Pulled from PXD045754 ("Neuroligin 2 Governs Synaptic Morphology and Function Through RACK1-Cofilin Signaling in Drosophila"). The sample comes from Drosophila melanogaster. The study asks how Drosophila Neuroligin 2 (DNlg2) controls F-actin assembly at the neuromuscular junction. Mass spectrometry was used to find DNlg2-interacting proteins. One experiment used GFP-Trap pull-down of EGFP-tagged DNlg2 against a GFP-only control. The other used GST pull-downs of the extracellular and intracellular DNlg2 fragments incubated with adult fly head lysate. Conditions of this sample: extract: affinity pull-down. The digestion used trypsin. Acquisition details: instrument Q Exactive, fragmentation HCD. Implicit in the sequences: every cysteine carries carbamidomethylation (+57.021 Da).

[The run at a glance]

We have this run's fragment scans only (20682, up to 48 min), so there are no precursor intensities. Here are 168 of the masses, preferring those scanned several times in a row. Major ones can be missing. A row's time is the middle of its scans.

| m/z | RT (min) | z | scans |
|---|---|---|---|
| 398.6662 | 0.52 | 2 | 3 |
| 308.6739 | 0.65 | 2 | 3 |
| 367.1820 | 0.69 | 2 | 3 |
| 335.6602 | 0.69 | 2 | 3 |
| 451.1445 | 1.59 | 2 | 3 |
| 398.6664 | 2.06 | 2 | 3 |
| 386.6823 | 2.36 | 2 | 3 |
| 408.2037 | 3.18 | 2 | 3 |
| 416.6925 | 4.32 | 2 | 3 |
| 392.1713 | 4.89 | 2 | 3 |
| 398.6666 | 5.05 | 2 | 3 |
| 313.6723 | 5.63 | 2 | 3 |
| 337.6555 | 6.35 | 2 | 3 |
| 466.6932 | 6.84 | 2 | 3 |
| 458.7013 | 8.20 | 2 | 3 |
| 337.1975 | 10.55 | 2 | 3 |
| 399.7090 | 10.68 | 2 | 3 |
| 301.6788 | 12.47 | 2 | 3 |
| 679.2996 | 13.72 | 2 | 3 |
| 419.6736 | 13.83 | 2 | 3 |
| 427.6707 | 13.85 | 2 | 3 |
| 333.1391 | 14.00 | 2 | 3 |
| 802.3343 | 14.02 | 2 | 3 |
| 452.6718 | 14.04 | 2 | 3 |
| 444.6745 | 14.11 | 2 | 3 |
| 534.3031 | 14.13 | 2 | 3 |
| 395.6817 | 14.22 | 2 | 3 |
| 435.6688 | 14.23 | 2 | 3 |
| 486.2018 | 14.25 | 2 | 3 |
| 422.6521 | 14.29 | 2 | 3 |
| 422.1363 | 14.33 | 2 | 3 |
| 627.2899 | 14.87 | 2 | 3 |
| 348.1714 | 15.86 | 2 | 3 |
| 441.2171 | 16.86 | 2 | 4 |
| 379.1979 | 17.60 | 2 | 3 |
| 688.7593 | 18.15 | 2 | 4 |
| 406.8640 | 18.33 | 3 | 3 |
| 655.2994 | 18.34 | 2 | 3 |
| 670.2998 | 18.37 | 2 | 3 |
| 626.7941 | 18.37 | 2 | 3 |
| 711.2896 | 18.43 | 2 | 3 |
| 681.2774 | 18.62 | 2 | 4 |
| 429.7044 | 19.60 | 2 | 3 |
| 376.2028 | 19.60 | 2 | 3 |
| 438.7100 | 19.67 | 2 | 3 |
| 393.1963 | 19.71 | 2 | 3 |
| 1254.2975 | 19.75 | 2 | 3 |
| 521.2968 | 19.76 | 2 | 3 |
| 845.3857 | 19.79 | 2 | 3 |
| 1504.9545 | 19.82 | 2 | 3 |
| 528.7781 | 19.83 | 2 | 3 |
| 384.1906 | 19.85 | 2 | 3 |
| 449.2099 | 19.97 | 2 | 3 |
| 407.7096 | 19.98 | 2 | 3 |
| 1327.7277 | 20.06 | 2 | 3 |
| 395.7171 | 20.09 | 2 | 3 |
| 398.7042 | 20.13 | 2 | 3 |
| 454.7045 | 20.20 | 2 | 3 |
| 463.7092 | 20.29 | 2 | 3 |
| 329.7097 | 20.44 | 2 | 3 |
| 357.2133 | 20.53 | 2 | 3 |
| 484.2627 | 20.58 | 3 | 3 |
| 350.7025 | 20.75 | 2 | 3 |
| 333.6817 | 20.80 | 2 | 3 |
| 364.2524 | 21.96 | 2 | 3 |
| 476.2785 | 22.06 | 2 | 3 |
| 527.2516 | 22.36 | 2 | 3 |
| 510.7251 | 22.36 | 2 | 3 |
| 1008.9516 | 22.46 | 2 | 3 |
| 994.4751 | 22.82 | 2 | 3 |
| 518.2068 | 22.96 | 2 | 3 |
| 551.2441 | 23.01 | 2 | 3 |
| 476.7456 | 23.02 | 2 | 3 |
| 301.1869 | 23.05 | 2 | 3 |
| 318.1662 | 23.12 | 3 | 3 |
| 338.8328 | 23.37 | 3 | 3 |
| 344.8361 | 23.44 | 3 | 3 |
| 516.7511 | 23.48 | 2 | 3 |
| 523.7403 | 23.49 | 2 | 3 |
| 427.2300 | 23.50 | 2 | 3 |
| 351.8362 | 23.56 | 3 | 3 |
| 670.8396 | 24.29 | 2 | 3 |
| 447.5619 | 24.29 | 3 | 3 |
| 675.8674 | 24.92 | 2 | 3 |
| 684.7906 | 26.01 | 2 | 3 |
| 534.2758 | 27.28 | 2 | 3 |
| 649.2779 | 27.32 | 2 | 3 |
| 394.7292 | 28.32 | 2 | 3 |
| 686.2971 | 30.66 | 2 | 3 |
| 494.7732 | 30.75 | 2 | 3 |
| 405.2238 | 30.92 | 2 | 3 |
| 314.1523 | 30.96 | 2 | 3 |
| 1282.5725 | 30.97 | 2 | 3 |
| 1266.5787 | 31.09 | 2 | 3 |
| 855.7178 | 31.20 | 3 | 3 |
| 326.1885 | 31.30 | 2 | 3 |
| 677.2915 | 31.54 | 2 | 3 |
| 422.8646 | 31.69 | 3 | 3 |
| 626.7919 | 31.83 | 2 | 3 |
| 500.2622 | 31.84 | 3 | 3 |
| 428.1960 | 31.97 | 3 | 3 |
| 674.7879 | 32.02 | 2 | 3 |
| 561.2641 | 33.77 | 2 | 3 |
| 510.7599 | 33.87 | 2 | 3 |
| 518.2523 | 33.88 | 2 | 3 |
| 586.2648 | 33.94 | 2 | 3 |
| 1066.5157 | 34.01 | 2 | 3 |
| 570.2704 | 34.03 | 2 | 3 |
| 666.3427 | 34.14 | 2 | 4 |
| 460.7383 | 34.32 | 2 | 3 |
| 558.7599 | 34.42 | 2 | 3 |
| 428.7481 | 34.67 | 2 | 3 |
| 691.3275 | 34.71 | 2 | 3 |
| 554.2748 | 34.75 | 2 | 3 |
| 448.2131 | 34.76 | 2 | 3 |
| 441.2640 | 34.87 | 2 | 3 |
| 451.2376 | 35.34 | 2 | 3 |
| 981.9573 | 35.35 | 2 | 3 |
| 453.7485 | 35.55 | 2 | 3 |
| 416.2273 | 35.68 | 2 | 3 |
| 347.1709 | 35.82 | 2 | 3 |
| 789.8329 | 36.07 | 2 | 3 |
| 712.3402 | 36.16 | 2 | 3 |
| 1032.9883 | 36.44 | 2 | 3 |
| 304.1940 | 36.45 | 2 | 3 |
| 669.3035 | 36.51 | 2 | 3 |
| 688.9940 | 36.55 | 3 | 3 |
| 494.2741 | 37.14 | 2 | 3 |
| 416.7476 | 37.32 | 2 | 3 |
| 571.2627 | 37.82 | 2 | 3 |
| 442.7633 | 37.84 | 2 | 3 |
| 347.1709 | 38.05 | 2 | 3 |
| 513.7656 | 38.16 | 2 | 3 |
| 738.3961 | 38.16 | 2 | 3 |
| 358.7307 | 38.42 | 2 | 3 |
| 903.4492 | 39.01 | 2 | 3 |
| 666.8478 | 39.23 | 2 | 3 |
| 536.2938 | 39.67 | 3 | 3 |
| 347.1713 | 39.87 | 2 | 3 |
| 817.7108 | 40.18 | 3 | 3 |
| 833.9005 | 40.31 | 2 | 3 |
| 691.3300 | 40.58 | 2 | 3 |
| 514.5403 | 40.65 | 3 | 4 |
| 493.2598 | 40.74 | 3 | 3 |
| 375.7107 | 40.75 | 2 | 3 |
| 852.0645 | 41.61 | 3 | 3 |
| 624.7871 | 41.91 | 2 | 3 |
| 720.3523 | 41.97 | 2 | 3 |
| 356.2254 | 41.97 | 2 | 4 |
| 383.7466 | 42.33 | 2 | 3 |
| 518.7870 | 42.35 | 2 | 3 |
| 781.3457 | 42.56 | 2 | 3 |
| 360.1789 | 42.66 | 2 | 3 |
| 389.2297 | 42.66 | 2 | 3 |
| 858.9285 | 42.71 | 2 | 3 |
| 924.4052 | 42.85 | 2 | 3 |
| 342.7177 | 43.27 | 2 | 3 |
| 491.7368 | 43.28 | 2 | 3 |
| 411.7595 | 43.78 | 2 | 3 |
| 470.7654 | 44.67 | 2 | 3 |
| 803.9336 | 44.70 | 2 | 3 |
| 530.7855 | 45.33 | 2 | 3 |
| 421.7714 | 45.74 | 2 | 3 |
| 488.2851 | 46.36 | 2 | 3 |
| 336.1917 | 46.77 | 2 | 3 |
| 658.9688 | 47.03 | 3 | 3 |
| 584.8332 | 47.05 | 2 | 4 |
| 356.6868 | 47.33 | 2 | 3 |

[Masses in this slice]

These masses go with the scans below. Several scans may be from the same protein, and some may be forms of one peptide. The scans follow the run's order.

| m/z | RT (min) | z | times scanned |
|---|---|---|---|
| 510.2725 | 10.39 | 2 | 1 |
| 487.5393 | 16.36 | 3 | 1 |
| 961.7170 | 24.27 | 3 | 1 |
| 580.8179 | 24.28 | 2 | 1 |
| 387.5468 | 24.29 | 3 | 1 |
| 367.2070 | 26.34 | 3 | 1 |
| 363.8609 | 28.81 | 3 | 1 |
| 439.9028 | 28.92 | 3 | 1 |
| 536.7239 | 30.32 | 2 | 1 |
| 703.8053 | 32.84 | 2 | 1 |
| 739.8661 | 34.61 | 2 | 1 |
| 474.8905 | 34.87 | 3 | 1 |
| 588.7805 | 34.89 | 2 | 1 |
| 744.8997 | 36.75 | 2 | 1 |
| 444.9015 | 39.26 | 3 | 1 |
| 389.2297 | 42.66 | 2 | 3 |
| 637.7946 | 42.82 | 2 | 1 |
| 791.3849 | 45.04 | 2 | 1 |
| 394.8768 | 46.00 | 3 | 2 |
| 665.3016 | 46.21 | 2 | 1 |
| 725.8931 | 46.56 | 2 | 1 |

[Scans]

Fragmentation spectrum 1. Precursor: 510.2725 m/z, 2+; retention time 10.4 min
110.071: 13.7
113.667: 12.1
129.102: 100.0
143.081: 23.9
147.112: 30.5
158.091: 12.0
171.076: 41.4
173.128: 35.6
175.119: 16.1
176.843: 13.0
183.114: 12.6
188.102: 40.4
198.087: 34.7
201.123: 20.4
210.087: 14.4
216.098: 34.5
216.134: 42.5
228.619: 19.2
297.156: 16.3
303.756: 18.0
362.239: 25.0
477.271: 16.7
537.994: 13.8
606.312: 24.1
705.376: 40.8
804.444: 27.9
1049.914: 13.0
Call: NTVVEDSKK
P(correct): 0.99
Lower-ranked matches: none in contention
Peak identities: y_1-H2O = 129.102, internal-SK = 216.134, y_6 = 705.376, a_2 = 188.102, internal-TV-CO = 173.128, b_2-H2O = 198.087, b_2 = 216.098, y_1 = 147.112, y_7 = 804.444, y_3 = 362.239, y_5 = 606.312, internal-TV = 201.123, b_3-H2O = 297.156, internal-TV-H2O = 183.114

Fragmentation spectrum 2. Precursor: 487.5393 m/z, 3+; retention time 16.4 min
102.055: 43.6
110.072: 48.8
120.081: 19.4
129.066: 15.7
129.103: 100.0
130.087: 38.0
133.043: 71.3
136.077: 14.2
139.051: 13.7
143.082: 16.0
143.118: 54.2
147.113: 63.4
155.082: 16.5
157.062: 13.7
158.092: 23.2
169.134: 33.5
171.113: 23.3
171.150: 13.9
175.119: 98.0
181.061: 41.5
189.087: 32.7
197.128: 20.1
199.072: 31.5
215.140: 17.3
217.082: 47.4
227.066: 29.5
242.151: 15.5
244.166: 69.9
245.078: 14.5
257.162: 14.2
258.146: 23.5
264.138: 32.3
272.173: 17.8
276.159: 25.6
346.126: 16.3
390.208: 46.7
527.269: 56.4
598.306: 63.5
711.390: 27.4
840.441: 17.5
Call: EDCSEELAHNTR
P(correct): 0.99
Lower-ranked matches: none in contention
Peak identities: y_1 = 175.119, immonium C(cam) = 133.043, y_5 = 598.306, y_4 = 527.269, immonium H = 110.072, a_2 = 217.082, y_3 = 390.208, a_1 = 102.055, y_4(2+) = 264.138, b_2-H2O = 227.066, y_6 = 711.390, y_1-NH3 = 158.092, internal-SEE = 346.126, b_2 = 245.078

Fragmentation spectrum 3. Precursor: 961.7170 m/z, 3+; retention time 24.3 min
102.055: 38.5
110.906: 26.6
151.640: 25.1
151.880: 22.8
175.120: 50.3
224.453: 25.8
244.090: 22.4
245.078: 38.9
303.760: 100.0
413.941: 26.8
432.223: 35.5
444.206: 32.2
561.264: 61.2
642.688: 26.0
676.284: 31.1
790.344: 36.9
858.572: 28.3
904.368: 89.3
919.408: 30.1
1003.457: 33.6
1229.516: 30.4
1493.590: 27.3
Call: KGEEPTNYDDDEDEENVNNDEQER
P(correct): 0.90
Lower-ranked matches: none in contention
Peak identities: y_7 = 904.368, y_4 = 561.264, y_1 = 175.120, internal-DE = 245.078, immonium E = 102.055, y_6 = 790.344, y_3 = 432.223, y_8 = 1003.457, b_4 = 444.206, y_5 = 676.284, y_10-NH3 = 1229.516, b_8 = 919.408

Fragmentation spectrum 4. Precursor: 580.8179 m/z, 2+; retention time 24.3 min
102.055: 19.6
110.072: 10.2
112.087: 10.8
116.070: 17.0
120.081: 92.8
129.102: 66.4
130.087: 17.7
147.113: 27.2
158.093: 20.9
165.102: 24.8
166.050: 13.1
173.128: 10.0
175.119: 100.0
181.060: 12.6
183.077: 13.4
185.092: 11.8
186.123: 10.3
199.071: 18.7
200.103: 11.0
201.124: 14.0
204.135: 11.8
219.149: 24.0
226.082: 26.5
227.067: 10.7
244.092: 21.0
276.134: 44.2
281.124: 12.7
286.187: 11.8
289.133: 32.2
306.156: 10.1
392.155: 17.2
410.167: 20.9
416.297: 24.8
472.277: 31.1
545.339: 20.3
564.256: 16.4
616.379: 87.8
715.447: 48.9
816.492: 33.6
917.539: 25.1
Call: ENTTVAELKR
P(correct): 0.99
Lower-ranked matches: none in contention
Peak identities: y_1 = 175.119, y_5 = 616.379, y_6 = 715.447, y_7 = 816.492, b_2-H2O = 226.082, y_8 = 917.539, y_3 = 416.297, b_2 = 244.092, y_1-NH3 = 158.093, y_4 = 545.339, a_1 = 102.055, internal-TV = 201.124, y_2-NH3 = 286.187, immonium R-NH3 = 112.087, b_2-NH3 = 227.067, internal-TV-CO = 173.128

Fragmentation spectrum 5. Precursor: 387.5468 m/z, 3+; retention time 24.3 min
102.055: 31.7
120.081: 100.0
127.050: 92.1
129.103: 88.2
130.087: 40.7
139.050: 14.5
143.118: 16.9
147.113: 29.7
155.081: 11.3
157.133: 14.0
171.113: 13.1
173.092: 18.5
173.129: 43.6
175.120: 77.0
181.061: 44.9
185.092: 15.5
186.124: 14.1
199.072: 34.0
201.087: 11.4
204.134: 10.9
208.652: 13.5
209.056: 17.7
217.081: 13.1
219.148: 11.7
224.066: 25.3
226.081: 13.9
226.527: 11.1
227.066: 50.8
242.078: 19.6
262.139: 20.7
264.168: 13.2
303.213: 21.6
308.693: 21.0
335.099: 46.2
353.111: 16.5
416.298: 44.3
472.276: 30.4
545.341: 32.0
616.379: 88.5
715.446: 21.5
The same neutral mass as scan 4, at another charge and at about the same time. The peaks in common include scan 4's y_1, y_3, y_4, y_5 and y_6.
Call: ENTTVAELKR
P(correct): 0.99
Lower-ranked matches: none in contention
Peak identities: y_5 = 616.379, y_1 = 175.120, b_2-NH3 = 227.066, y_3 = 416.298, y_4 = 545.341, a_1 = 102.055, y_2 = 303.213, y_6 = 715.446, y_5(2+) = 308.693, b_2-H2O = 226.081, y_3(2+) = 208.652, y_4-H2O(2+) = 264.168

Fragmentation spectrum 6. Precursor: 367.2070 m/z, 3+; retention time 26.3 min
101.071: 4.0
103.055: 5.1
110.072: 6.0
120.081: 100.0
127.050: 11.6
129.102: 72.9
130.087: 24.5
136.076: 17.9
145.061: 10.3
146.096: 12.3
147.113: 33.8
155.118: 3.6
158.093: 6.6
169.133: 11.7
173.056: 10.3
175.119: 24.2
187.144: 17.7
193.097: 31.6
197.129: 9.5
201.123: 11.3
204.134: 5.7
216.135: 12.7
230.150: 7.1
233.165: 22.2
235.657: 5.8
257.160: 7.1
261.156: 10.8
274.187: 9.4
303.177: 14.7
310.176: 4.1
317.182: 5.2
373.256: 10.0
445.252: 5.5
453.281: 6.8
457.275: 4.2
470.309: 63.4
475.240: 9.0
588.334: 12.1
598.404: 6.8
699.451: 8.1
Call: DGDLTKPVVR
P(correct): 0.99
Lower-ranked matches: none in contention
Peak identities: y_4 = 470.309, y_1 = 175.119, b_2 = 173.056, a_2 = 145.061, y_3 = 373.256, y_2 = 274.187, y_6 = 699.451, y_2-NH3 = 257.160, y_4-NH3 = 453.281, y_5 = 598.404, y_1-NH3 = 158.093, y_4(2+) = 235.657

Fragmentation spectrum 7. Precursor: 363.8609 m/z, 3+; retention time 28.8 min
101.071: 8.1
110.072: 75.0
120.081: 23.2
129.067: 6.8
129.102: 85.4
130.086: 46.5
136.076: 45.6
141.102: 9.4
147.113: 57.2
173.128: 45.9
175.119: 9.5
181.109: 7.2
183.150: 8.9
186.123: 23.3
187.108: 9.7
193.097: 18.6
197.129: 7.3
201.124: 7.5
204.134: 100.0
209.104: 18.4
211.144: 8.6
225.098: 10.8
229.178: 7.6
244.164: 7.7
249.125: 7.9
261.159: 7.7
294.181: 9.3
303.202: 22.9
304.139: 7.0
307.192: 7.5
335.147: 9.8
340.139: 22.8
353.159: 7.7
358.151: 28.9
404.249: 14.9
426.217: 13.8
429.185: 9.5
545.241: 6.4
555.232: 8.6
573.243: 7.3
Call: GYHAGSLTVGK
P(correct): 0.99
Lower-ranked matches: none in contention
Peak identities: y_2 = 204.134, y_1-H2O = 129.102, immonium H = 110.072, y_1 = 147.113, y_1-NH3 = 130.086, internal-SL-CO = 173.128, immonium Y = 136.076, b_3 = 358.151, y_2-H2O = 186.123, y_3 = 303.202, b_3-H2O = 340.139, a_2 = 193.097, internal-HA = 209.104, y_4 = 404.249, y_2-NH3 = 187.108, b_4 = 429.185, b_6-H2O = 555.232, internal-AG-CO = 101.071, internal-HAGS = 353.159, internal-SL = 201.124, b_6 = 573.243, internal-HA-CO = 181.109, internal-AG = 129.067

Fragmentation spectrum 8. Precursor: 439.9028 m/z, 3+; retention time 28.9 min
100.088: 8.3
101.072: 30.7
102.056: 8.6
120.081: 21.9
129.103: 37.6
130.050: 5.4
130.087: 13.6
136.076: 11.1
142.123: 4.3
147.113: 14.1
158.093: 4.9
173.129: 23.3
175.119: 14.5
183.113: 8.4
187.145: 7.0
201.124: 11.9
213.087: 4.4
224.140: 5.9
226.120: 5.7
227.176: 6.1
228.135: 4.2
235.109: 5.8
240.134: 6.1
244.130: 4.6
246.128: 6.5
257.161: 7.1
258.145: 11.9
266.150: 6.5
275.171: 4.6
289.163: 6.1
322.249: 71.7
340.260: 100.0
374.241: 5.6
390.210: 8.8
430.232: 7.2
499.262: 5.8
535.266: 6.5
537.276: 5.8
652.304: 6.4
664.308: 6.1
Call: (ac)-STVDKEELVQK
P(correct): 0.90
Lower-ranked matches: none in contention
Peak identities: y_1-H2O = 129.103, immonium Q = 101.072, y_1 = 147.113, y_1-NH3 = 130.087, y_2-NH3 = 258.145, a_1 = 102.056, y_2-H2O = 257.161, y_3 = 374.241, b_1 = 130.050, y_2 = 275.171, b_2-H2O = 213.087

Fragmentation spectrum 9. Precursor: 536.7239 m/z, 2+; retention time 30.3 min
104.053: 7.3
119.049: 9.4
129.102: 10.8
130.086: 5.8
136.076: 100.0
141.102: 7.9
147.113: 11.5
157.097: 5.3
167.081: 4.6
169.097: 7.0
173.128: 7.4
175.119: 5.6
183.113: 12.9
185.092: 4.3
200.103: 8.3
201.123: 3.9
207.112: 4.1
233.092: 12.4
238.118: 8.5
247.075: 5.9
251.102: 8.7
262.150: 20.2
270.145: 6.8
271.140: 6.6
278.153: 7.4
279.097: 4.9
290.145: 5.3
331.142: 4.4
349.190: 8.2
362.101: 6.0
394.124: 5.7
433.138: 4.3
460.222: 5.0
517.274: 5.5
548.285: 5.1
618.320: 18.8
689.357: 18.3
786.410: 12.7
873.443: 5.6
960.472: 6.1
Call: YDDMAQAMK
P(correct): 0.99
Lower-ranked matches: none in contention
Peak identities: immonium Y = 136.076, y_1 = 147.113, y_1-H2O = 129.102, a_2 = 251.102, internal-AQ = 200.103, y_3 = 349.190, y_2 = 278.153, immonium M = 104.053, internal-AQA = 271.140, internal-DDM = 362.101, internal-DM = 247.075, y_1-NH3 = 130.086, b_3 = 394.124, y_5 = 548.285, y_4-NH3 = 460.222, b_2 = 279.097, internal-MAQ = 331.142, internal-DDMA = 433.138

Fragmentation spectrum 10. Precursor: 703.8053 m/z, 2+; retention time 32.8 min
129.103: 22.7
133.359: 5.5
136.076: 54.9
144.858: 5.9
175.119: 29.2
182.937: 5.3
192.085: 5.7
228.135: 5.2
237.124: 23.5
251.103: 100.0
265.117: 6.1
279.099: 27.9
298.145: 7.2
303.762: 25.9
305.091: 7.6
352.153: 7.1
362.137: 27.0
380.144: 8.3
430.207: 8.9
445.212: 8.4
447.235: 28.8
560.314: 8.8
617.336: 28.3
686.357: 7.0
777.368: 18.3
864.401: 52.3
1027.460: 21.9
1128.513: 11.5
Call: DYTYSCGIGSGAR
P(correct): 0.99
Lower-ranked matches: none in contention
Peak identities: a_2 = 251.103, immonium Y = 136.076, y_9 = 864.401, y_1 = 175.119, y_5 = 447.235, y_7 = 617.336, b_2 = 279.099, b_3-H2O = 362.137, internal-YT-CO = 237.124, y_10 = 1027.460, y_8 = 777.368, y_11 = 1128.513, y_5-NH3 = 430.207, y_6 = 560.314, b_3 = 380.144, internal-SCG = 305.091, a_3 = 352.153, internal-YT = 265.117, internal-GIG = 228.135

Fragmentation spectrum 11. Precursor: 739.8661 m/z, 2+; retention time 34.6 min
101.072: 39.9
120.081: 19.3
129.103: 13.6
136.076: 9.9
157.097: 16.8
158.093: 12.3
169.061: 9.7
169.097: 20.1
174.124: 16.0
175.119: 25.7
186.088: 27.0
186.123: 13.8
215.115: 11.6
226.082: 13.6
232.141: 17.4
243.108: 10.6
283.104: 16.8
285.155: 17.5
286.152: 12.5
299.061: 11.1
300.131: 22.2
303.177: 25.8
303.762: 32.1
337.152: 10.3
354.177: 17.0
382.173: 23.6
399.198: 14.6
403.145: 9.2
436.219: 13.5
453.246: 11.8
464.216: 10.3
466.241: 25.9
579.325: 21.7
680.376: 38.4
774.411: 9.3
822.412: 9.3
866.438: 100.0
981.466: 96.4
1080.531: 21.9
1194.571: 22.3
Call: VGQNVDGETLYAGR
P(correct): 0.99
Lower-ranked matches: none in contention
Peak identities: y_8 = 866.438, y_9 = 981.466, immonium Q = 101.072, y_6 = 680.376, internal-GQ = 186.088, y_4 = 466.241, y_3 = 303.177, y_1 = 175.119, b_4-NH3 = 382.173, y_11 = 1194.571, internal-GQN = 300.131, y_10 = 1080.531, y_5 = 579.325, b_3 = 285.155, y_2 = 232.141, b_2 = 157.097, b_4 = 399.198, a_2 = 129.103, y_3-NH3 = 286.152, y_1-NH3 = 158.093, y_2-NH3 = 215.115, internal-QN = 243.108, immonium Y = 136.076, internal-DGET = 403.145

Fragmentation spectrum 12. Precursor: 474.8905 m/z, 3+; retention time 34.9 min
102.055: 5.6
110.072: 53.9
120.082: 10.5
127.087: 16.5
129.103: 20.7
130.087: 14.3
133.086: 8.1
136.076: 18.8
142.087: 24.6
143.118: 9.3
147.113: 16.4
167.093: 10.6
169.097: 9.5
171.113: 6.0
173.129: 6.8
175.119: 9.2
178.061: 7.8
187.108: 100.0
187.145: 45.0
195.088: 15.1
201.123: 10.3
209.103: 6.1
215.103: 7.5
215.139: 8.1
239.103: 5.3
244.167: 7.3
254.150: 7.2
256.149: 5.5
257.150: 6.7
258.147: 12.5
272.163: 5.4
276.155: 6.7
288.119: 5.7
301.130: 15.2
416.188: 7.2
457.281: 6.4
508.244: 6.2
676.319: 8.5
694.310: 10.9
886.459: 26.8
Call: DVTIYHADTMEK
P(correct): 0.99
Lower-ranked matches: none in contention
Peak identities: a_2 = 187.108, immonium H = 110.072, internal-TI-CO = 187.145, y_1-H2O = 129.103, immonium Y = 136.076, y_1 = 147.113, internal-YH = 301.130, y_1-NH3 = 130.087, y_2-H2O = 258.147, y_6 = 694.310, internal-VT = 201.123, internal-TI = 215.139, b_2 = 215.103, y_7(2+) = 416.188, internal-VT-CO = 173.129, y_2 = 276.155, y_4 = 508.244, internal-HA = 209.103, internal-ADT = 288.119, immonium E = 102.055

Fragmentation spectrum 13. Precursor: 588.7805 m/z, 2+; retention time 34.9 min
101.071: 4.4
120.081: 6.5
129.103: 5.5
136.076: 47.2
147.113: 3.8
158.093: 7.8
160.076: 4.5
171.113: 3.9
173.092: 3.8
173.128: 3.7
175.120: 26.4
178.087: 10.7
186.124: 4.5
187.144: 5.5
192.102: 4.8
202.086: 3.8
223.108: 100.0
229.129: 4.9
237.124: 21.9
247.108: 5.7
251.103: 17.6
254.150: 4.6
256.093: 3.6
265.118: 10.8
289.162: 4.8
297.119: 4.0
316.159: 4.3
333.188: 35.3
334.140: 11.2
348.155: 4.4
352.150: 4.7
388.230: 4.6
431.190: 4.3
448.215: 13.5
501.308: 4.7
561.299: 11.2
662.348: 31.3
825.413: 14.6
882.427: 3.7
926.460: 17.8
Call: SYTYTIDSAR
P(correct): 0.99
Lower-ranked matches: none in contention
Peak identities: a_2 = 223.108, immonium Y = 136.076, y_3 = 333.188, y_6 = 662.348, y_1 = 175.120, internal-YT-CO = 237.124, y_8 = 926.460, b_2 = 251.103, y_7 = 825.413, y_4 = 448.215, y_5 = 561.299, b_3-H2O = 334.140, internal-YT = 265.118, y_1-NH3 = 158.093, internal-YT-H2O = 247.108, y_2-NH3 = 229.129, b_3 = 352.150, y_3-NH3 = 316.159, y_4-NH3 = 431.190

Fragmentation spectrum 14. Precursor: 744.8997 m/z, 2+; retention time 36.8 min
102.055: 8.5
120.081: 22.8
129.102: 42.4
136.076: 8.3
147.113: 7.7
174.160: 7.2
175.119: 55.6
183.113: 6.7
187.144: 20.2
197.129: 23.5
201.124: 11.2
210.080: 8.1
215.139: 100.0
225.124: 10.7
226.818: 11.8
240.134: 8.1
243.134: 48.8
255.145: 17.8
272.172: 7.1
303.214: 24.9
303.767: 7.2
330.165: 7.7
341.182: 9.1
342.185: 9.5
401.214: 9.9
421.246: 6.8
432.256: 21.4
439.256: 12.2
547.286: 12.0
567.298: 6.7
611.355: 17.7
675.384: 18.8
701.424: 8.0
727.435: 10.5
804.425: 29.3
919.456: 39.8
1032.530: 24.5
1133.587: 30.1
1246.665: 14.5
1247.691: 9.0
Call: ELLTLDEKDEKR
P(correct): 0.99
Lower-ranked matches: none in contention
Peak identities: a_2 = 215.139, y_1 = 175.119, b_2 = 243.134, y_7 = 919.456, y_9 = 1133.587, y_6 = 804.425, y_2 = 303.214, y_8 = 1032.530, y_3 = 432.256, y_5 = 675.384, y_10 = 1246.665, b_4-H2O = 439.256, y_4 = 547.286, b_2-H2O = 225.124, a_1 = 102.055, internal-TLD = 330.165, y_9(2+) = 567.298

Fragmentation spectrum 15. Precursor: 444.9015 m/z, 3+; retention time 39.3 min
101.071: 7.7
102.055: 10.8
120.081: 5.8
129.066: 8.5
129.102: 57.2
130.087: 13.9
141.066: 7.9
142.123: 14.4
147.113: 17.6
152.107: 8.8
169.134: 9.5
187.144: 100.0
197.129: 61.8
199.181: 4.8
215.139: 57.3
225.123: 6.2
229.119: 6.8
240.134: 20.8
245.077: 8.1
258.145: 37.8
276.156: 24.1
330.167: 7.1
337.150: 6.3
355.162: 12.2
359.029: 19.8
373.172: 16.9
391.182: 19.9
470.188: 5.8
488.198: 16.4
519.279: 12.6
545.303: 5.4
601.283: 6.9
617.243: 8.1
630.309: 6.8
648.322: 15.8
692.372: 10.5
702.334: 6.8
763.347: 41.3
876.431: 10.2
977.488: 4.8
Compared with scan 14, this peptide measures about 156.10 Da lighter. Shifted by that mass: scan 14's y_2 to 147.113 (y_1 here), y_3 to 276.156 (y_2 here), y_4 to 391.182 (y_3 here), y_5 to 519.279 (y_4 here), y_6 to 648.322 (y_5 here).
Call: ELLTLDEKDEK
P(correct): 0.99
Lower-ranked matches: none in contention
Peak identities: a_2 = 215.139, y_1-H2O = 129.102, y_6 = 763.347, y_2-H2O = 258.145, y_2 = 276.156, y_3 = 391.182, y_1 = 147.113, y_3-H2O = 373.172, internal-DEKD = 488.198, y_5 = 648.322, y_1-NH3 = 130.087, y_4 = 519.279, a_1 = 102.055, y_7 = 876.431, internal-DE = 245.077, internal-TLD = 330.167, internal-LD = 229.119, y_5-H2O = 630.309, b_2-H2O = 225.123, y_8 = 977.488

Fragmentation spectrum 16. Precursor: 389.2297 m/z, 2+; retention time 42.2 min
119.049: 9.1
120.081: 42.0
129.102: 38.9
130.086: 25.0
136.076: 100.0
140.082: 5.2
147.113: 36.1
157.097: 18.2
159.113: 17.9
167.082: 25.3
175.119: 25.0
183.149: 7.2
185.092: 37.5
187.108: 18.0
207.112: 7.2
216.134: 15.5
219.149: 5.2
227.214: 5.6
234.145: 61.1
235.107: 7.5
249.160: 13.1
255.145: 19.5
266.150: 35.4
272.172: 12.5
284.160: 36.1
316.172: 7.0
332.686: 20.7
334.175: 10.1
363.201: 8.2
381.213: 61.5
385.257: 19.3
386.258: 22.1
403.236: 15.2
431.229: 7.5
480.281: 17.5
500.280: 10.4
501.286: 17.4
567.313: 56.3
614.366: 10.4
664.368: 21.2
Call: IPSVFSK
P(correct): 0.99
Lower-ranked matches: none in contention
Peak identities: y_3 = 381.213, y_2 = 234.145, y_5 = 567.313, immonium F = 120.081, y_1-H2O = 129.102, internal-PS = 185.092, y_1 = 147.113, y_5(2+) = 284.160, internal-PS-H2O = 167.082, y_1-NH3 = 130.086, y_6 = 664.368, y_6(2+) = 332.686, internal-PS-CO = 157.097, internal-SV = 187.108, internal-SV-CO = 159.113, y_4 = 480.281, y_2-H2O = 216.134, internal-SVF = 334.175, y_3-H2O = 363.201, internal-PSVF = 431.229, internal-FS = 235.107, internal-FS-CO = 207.112, a_2 = 183.149

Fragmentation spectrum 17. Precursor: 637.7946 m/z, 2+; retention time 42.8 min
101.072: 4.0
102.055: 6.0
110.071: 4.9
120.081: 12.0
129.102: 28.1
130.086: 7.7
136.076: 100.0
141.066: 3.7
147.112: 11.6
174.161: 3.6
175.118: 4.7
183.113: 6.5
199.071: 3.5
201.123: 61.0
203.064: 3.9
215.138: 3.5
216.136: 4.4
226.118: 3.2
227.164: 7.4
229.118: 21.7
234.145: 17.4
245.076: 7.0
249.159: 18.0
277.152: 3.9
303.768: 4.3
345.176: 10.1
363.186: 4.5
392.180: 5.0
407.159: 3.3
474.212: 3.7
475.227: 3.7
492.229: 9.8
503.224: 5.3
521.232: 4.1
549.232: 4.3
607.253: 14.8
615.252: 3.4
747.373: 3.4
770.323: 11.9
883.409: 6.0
Call: DLYLYN(deam)EESK
P(correct): 0.99
Lower-ranked matches: none in contention
Peak identities: immonium Y = 136.076, a_2 = 201.123, y_1-H2O = 129.102, b_2 = 229.118, internal-LY-CO = 249.159, y_2 = 234.145, y_5 = 607.253, y_6 = 770.323, y_1 = 147.112, y_3-H2O = 345.176, y_4 = 492.229, y_1-NH3 = 130.086, internal-N(deam)E = 245.076, immonium E = 102.055, y_7 = 883.409, b_3 = 392.180, y_3 = 363.186, y_2-H2O = 216.136, internal-LY = 277.152

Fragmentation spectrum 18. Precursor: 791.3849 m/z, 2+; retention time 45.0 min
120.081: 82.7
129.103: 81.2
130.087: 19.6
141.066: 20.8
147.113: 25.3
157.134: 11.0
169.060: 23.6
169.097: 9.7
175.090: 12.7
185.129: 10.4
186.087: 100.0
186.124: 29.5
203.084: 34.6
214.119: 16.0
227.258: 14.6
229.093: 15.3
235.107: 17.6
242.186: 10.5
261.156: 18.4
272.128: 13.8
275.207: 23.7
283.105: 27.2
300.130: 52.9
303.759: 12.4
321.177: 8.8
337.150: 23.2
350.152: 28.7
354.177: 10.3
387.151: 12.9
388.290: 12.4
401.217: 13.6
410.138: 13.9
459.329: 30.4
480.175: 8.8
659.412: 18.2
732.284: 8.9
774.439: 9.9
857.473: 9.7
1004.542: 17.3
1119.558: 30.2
Call: ANNVDFM(ox)DAEALKK
P(correct): 0.99
Lower-ranked matches: none in contention
Peak identities: b_2 = 186.087, immonium F = 120.081, y_1-H2O = 129.103, b_3 = 300.130, y_4 = 459.329, internal-NV-CO = 186.124, b_3-NH3 = 283.105, y_1 = 147.113, y_2 = 275.207, b_2-NH3 = 169.060, y_1-NH3 = 130.087, y_6 = 659.412, y_9-CH4SO = 1004.542, internal-NV = 214.119, internal-NN = 229.093, internal-DFM(ox) = 410.138, internal-DAEA = 387.151, y_3 = 388.290, internal-AL-CO = 157.134, internal-LK = 242.186, internal-AL = 185.129, y_7 = 774.439, y_8-CH4SO = 857.473

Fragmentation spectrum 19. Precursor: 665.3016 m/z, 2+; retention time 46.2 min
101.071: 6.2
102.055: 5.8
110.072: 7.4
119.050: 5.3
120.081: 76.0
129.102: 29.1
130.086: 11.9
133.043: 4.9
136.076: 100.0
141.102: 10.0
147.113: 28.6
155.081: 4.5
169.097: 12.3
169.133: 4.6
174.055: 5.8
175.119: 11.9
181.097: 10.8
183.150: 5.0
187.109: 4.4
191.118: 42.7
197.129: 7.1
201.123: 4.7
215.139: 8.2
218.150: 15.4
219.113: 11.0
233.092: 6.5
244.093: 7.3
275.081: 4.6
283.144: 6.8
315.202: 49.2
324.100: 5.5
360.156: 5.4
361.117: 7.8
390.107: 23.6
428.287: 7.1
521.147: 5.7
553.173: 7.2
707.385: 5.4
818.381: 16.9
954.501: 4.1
Call: AFYCNDMLPAK
P(correct): 0.99
Lower-ranked matches: none in contention
Peak identities: immonium Y = 136.076, immonium F = 120.081, y_3 = 315.202, a_2 = 191.118, y_1-H2O = 129.102, y_1 = 147.113, internal-CND = 390.107, y_2 = 218.150, internal-PA = 169.097, y_1-NH3 = 130.086, b_2 = 219.113, internal-PA-CO = 141.102, internal-NDM = 361.117, internal-YCND = 553.173, y_4 = 428.287, internal-CNDM = 521.147, internal-YC = 324.100, internal-DML = 360.156, immonium C(cam) = 133.043, y_2-NH3 = 201.123, internal-CN = 275.081

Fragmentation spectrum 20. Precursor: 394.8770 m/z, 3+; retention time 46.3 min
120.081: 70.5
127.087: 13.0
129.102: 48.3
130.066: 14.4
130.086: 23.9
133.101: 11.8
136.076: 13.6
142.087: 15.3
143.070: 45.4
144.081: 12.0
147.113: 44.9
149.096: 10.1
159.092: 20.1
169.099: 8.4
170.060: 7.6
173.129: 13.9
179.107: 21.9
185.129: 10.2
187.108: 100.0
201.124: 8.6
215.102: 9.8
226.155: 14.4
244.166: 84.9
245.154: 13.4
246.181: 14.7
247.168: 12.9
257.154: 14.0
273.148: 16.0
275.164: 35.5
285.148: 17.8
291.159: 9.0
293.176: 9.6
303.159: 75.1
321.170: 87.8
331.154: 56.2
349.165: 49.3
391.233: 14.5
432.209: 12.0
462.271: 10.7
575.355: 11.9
Call: KSTDFAWTVK
P(correct): 0.90
Lower-ranked matches: none in contention
Peak identities: immonium F = 120.081, y_1-H2O = 129.102, y_1 = 147.113, y_1-NH3 = 130.086, b_3(2+) = 159.092, y_2 = 246.181, b_4 = 432.209

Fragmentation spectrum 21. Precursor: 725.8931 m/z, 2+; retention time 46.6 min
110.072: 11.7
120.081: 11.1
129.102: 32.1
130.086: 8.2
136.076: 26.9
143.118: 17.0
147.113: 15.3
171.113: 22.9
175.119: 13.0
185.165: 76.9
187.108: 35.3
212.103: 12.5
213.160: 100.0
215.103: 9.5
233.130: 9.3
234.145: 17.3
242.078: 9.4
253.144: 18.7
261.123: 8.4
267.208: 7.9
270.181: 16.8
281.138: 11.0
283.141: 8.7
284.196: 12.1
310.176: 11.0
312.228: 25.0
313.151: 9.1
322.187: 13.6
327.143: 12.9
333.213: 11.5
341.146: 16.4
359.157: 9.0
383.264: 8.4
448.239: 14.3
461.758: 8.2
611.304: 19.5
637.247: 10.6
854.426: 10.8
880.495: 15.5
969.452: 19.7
Call: VLVAVN(deam)GSVYDVSK
P(correct): 0.99
Lower-ranked matches: none in contention
Peak identities: b_2 = 213.160, a_2 = 185.165, internal-SV = 187.108, y_1-H2O = 129.102, immonium Y = 136.076, b_3 = 312.228, internal-VA = 171.113, y_9 = 969.452, y_5 = 611.304, y_2 = 234.145, internal-VA-CO = 143.118, internal-VAV = 270.181, y_1 = 147.113, y_4 = 448.239, internal-LVA = 284.196, y_3 = 333.213, y_8 = 854.426, internal-VN(deam) = 215.103, internal-VN(deam)GS = 359.157, b_4 = 383.264, y_1-NH3 = 130.086

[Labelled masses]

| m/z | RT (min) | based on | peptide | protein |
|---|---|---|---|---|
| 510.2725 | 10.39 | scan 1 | NTVVEDSKK | a variant or close relative of 14-3-3zeta |
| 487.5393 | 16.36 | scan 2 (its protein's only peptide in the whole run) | EDCSEELAHNTR | SmydA-9 (rests on one peptide) |
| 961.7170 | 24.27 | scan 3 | KGEEPTNYDDDEDEENVNNDEQER | MSBP |
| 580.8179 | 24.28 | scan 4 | ENTTVAELKR | EloB |
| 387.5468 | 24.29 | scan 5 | ENTTVAELKR | EloB |
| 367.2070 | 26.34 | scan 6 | DGDLTKPVVR | mRpS29 |
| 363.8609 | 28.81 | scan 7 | GYHAGSLTVGK | TA01985p (D2NUI1) |
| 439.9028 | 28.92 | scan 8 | (ac)-STVDKEELVQK | 14-3-3zeta |
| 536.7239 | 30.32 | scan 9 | YDDMAQAMK | 14-3-3zeta |
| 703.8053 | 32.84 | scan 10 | DYTYSCGIGSGAR | Lsp1alpha (or a close relative) |
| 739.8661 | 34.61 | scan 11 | VGQNVDGETLYAGR | TA01985p (D2NUI1) |
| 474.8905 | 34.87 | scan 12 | DVTIYHADTMEK | Lsp1alpha |
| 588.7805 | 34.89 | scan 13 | SYTYTIDSAR | Lsp1alpha |
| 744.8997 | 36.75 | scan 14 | ELLTLDEKDEKR | RpS9 |
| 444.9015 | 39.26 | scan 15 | ELLTLDEKDEK | RpS9 |
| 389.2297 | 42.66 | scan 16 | IPSVFSK | RpS9 |
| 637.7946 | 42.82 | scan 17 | DLYLYN(deam)EESK | Lsp1alpha |
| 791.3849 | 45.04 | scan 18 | ANNVDFM(ox)DAEALKK | RpL10Ab |
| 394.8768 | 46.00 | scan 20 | KSTDFAWTVK | Lsp1alpha |
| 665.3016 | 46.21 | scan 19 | AFYCNDMLPAK | TA01985p (D2NUI1) |
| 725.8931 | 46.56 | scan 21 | VLVAVN(deam)GSVYDVSK | MSBP |

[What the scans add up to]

- Scans 1, 8 and 9: 3 peptides of 14-3-3 protein zeta (14-3-3zeta, P29310) or of its close relatives.
- Scans 3 and 21: 2 peptides of LD12946p (MSBP, Q9VXM4). These scans cover residues 100-113 and 183-206 of its 248 residues.
- Scans 7, 11 and 19: 3 peptides of TA01985p (CG31086-RA, D2NUI1). These scans cover residues 43-53 and 100-124 of its 156 residues.
- Scans 10, 12, 13, 17 and 20: 5 peptides of Larval serum protein 1 alpha chain (Lsp1alpha, P11995). These scans cover residues 304-313, 598-607, 657-666, 736-748 and 777-788 of its 816 residues. 1 of the peptides could also come from a close relative.
- Scans 14, 15 and 16: 3 peptides of Small ribosomal subunit protein uS4 (RpS9, P55935). These scans cover residues 6-12 and 60-71 of its 195 residues.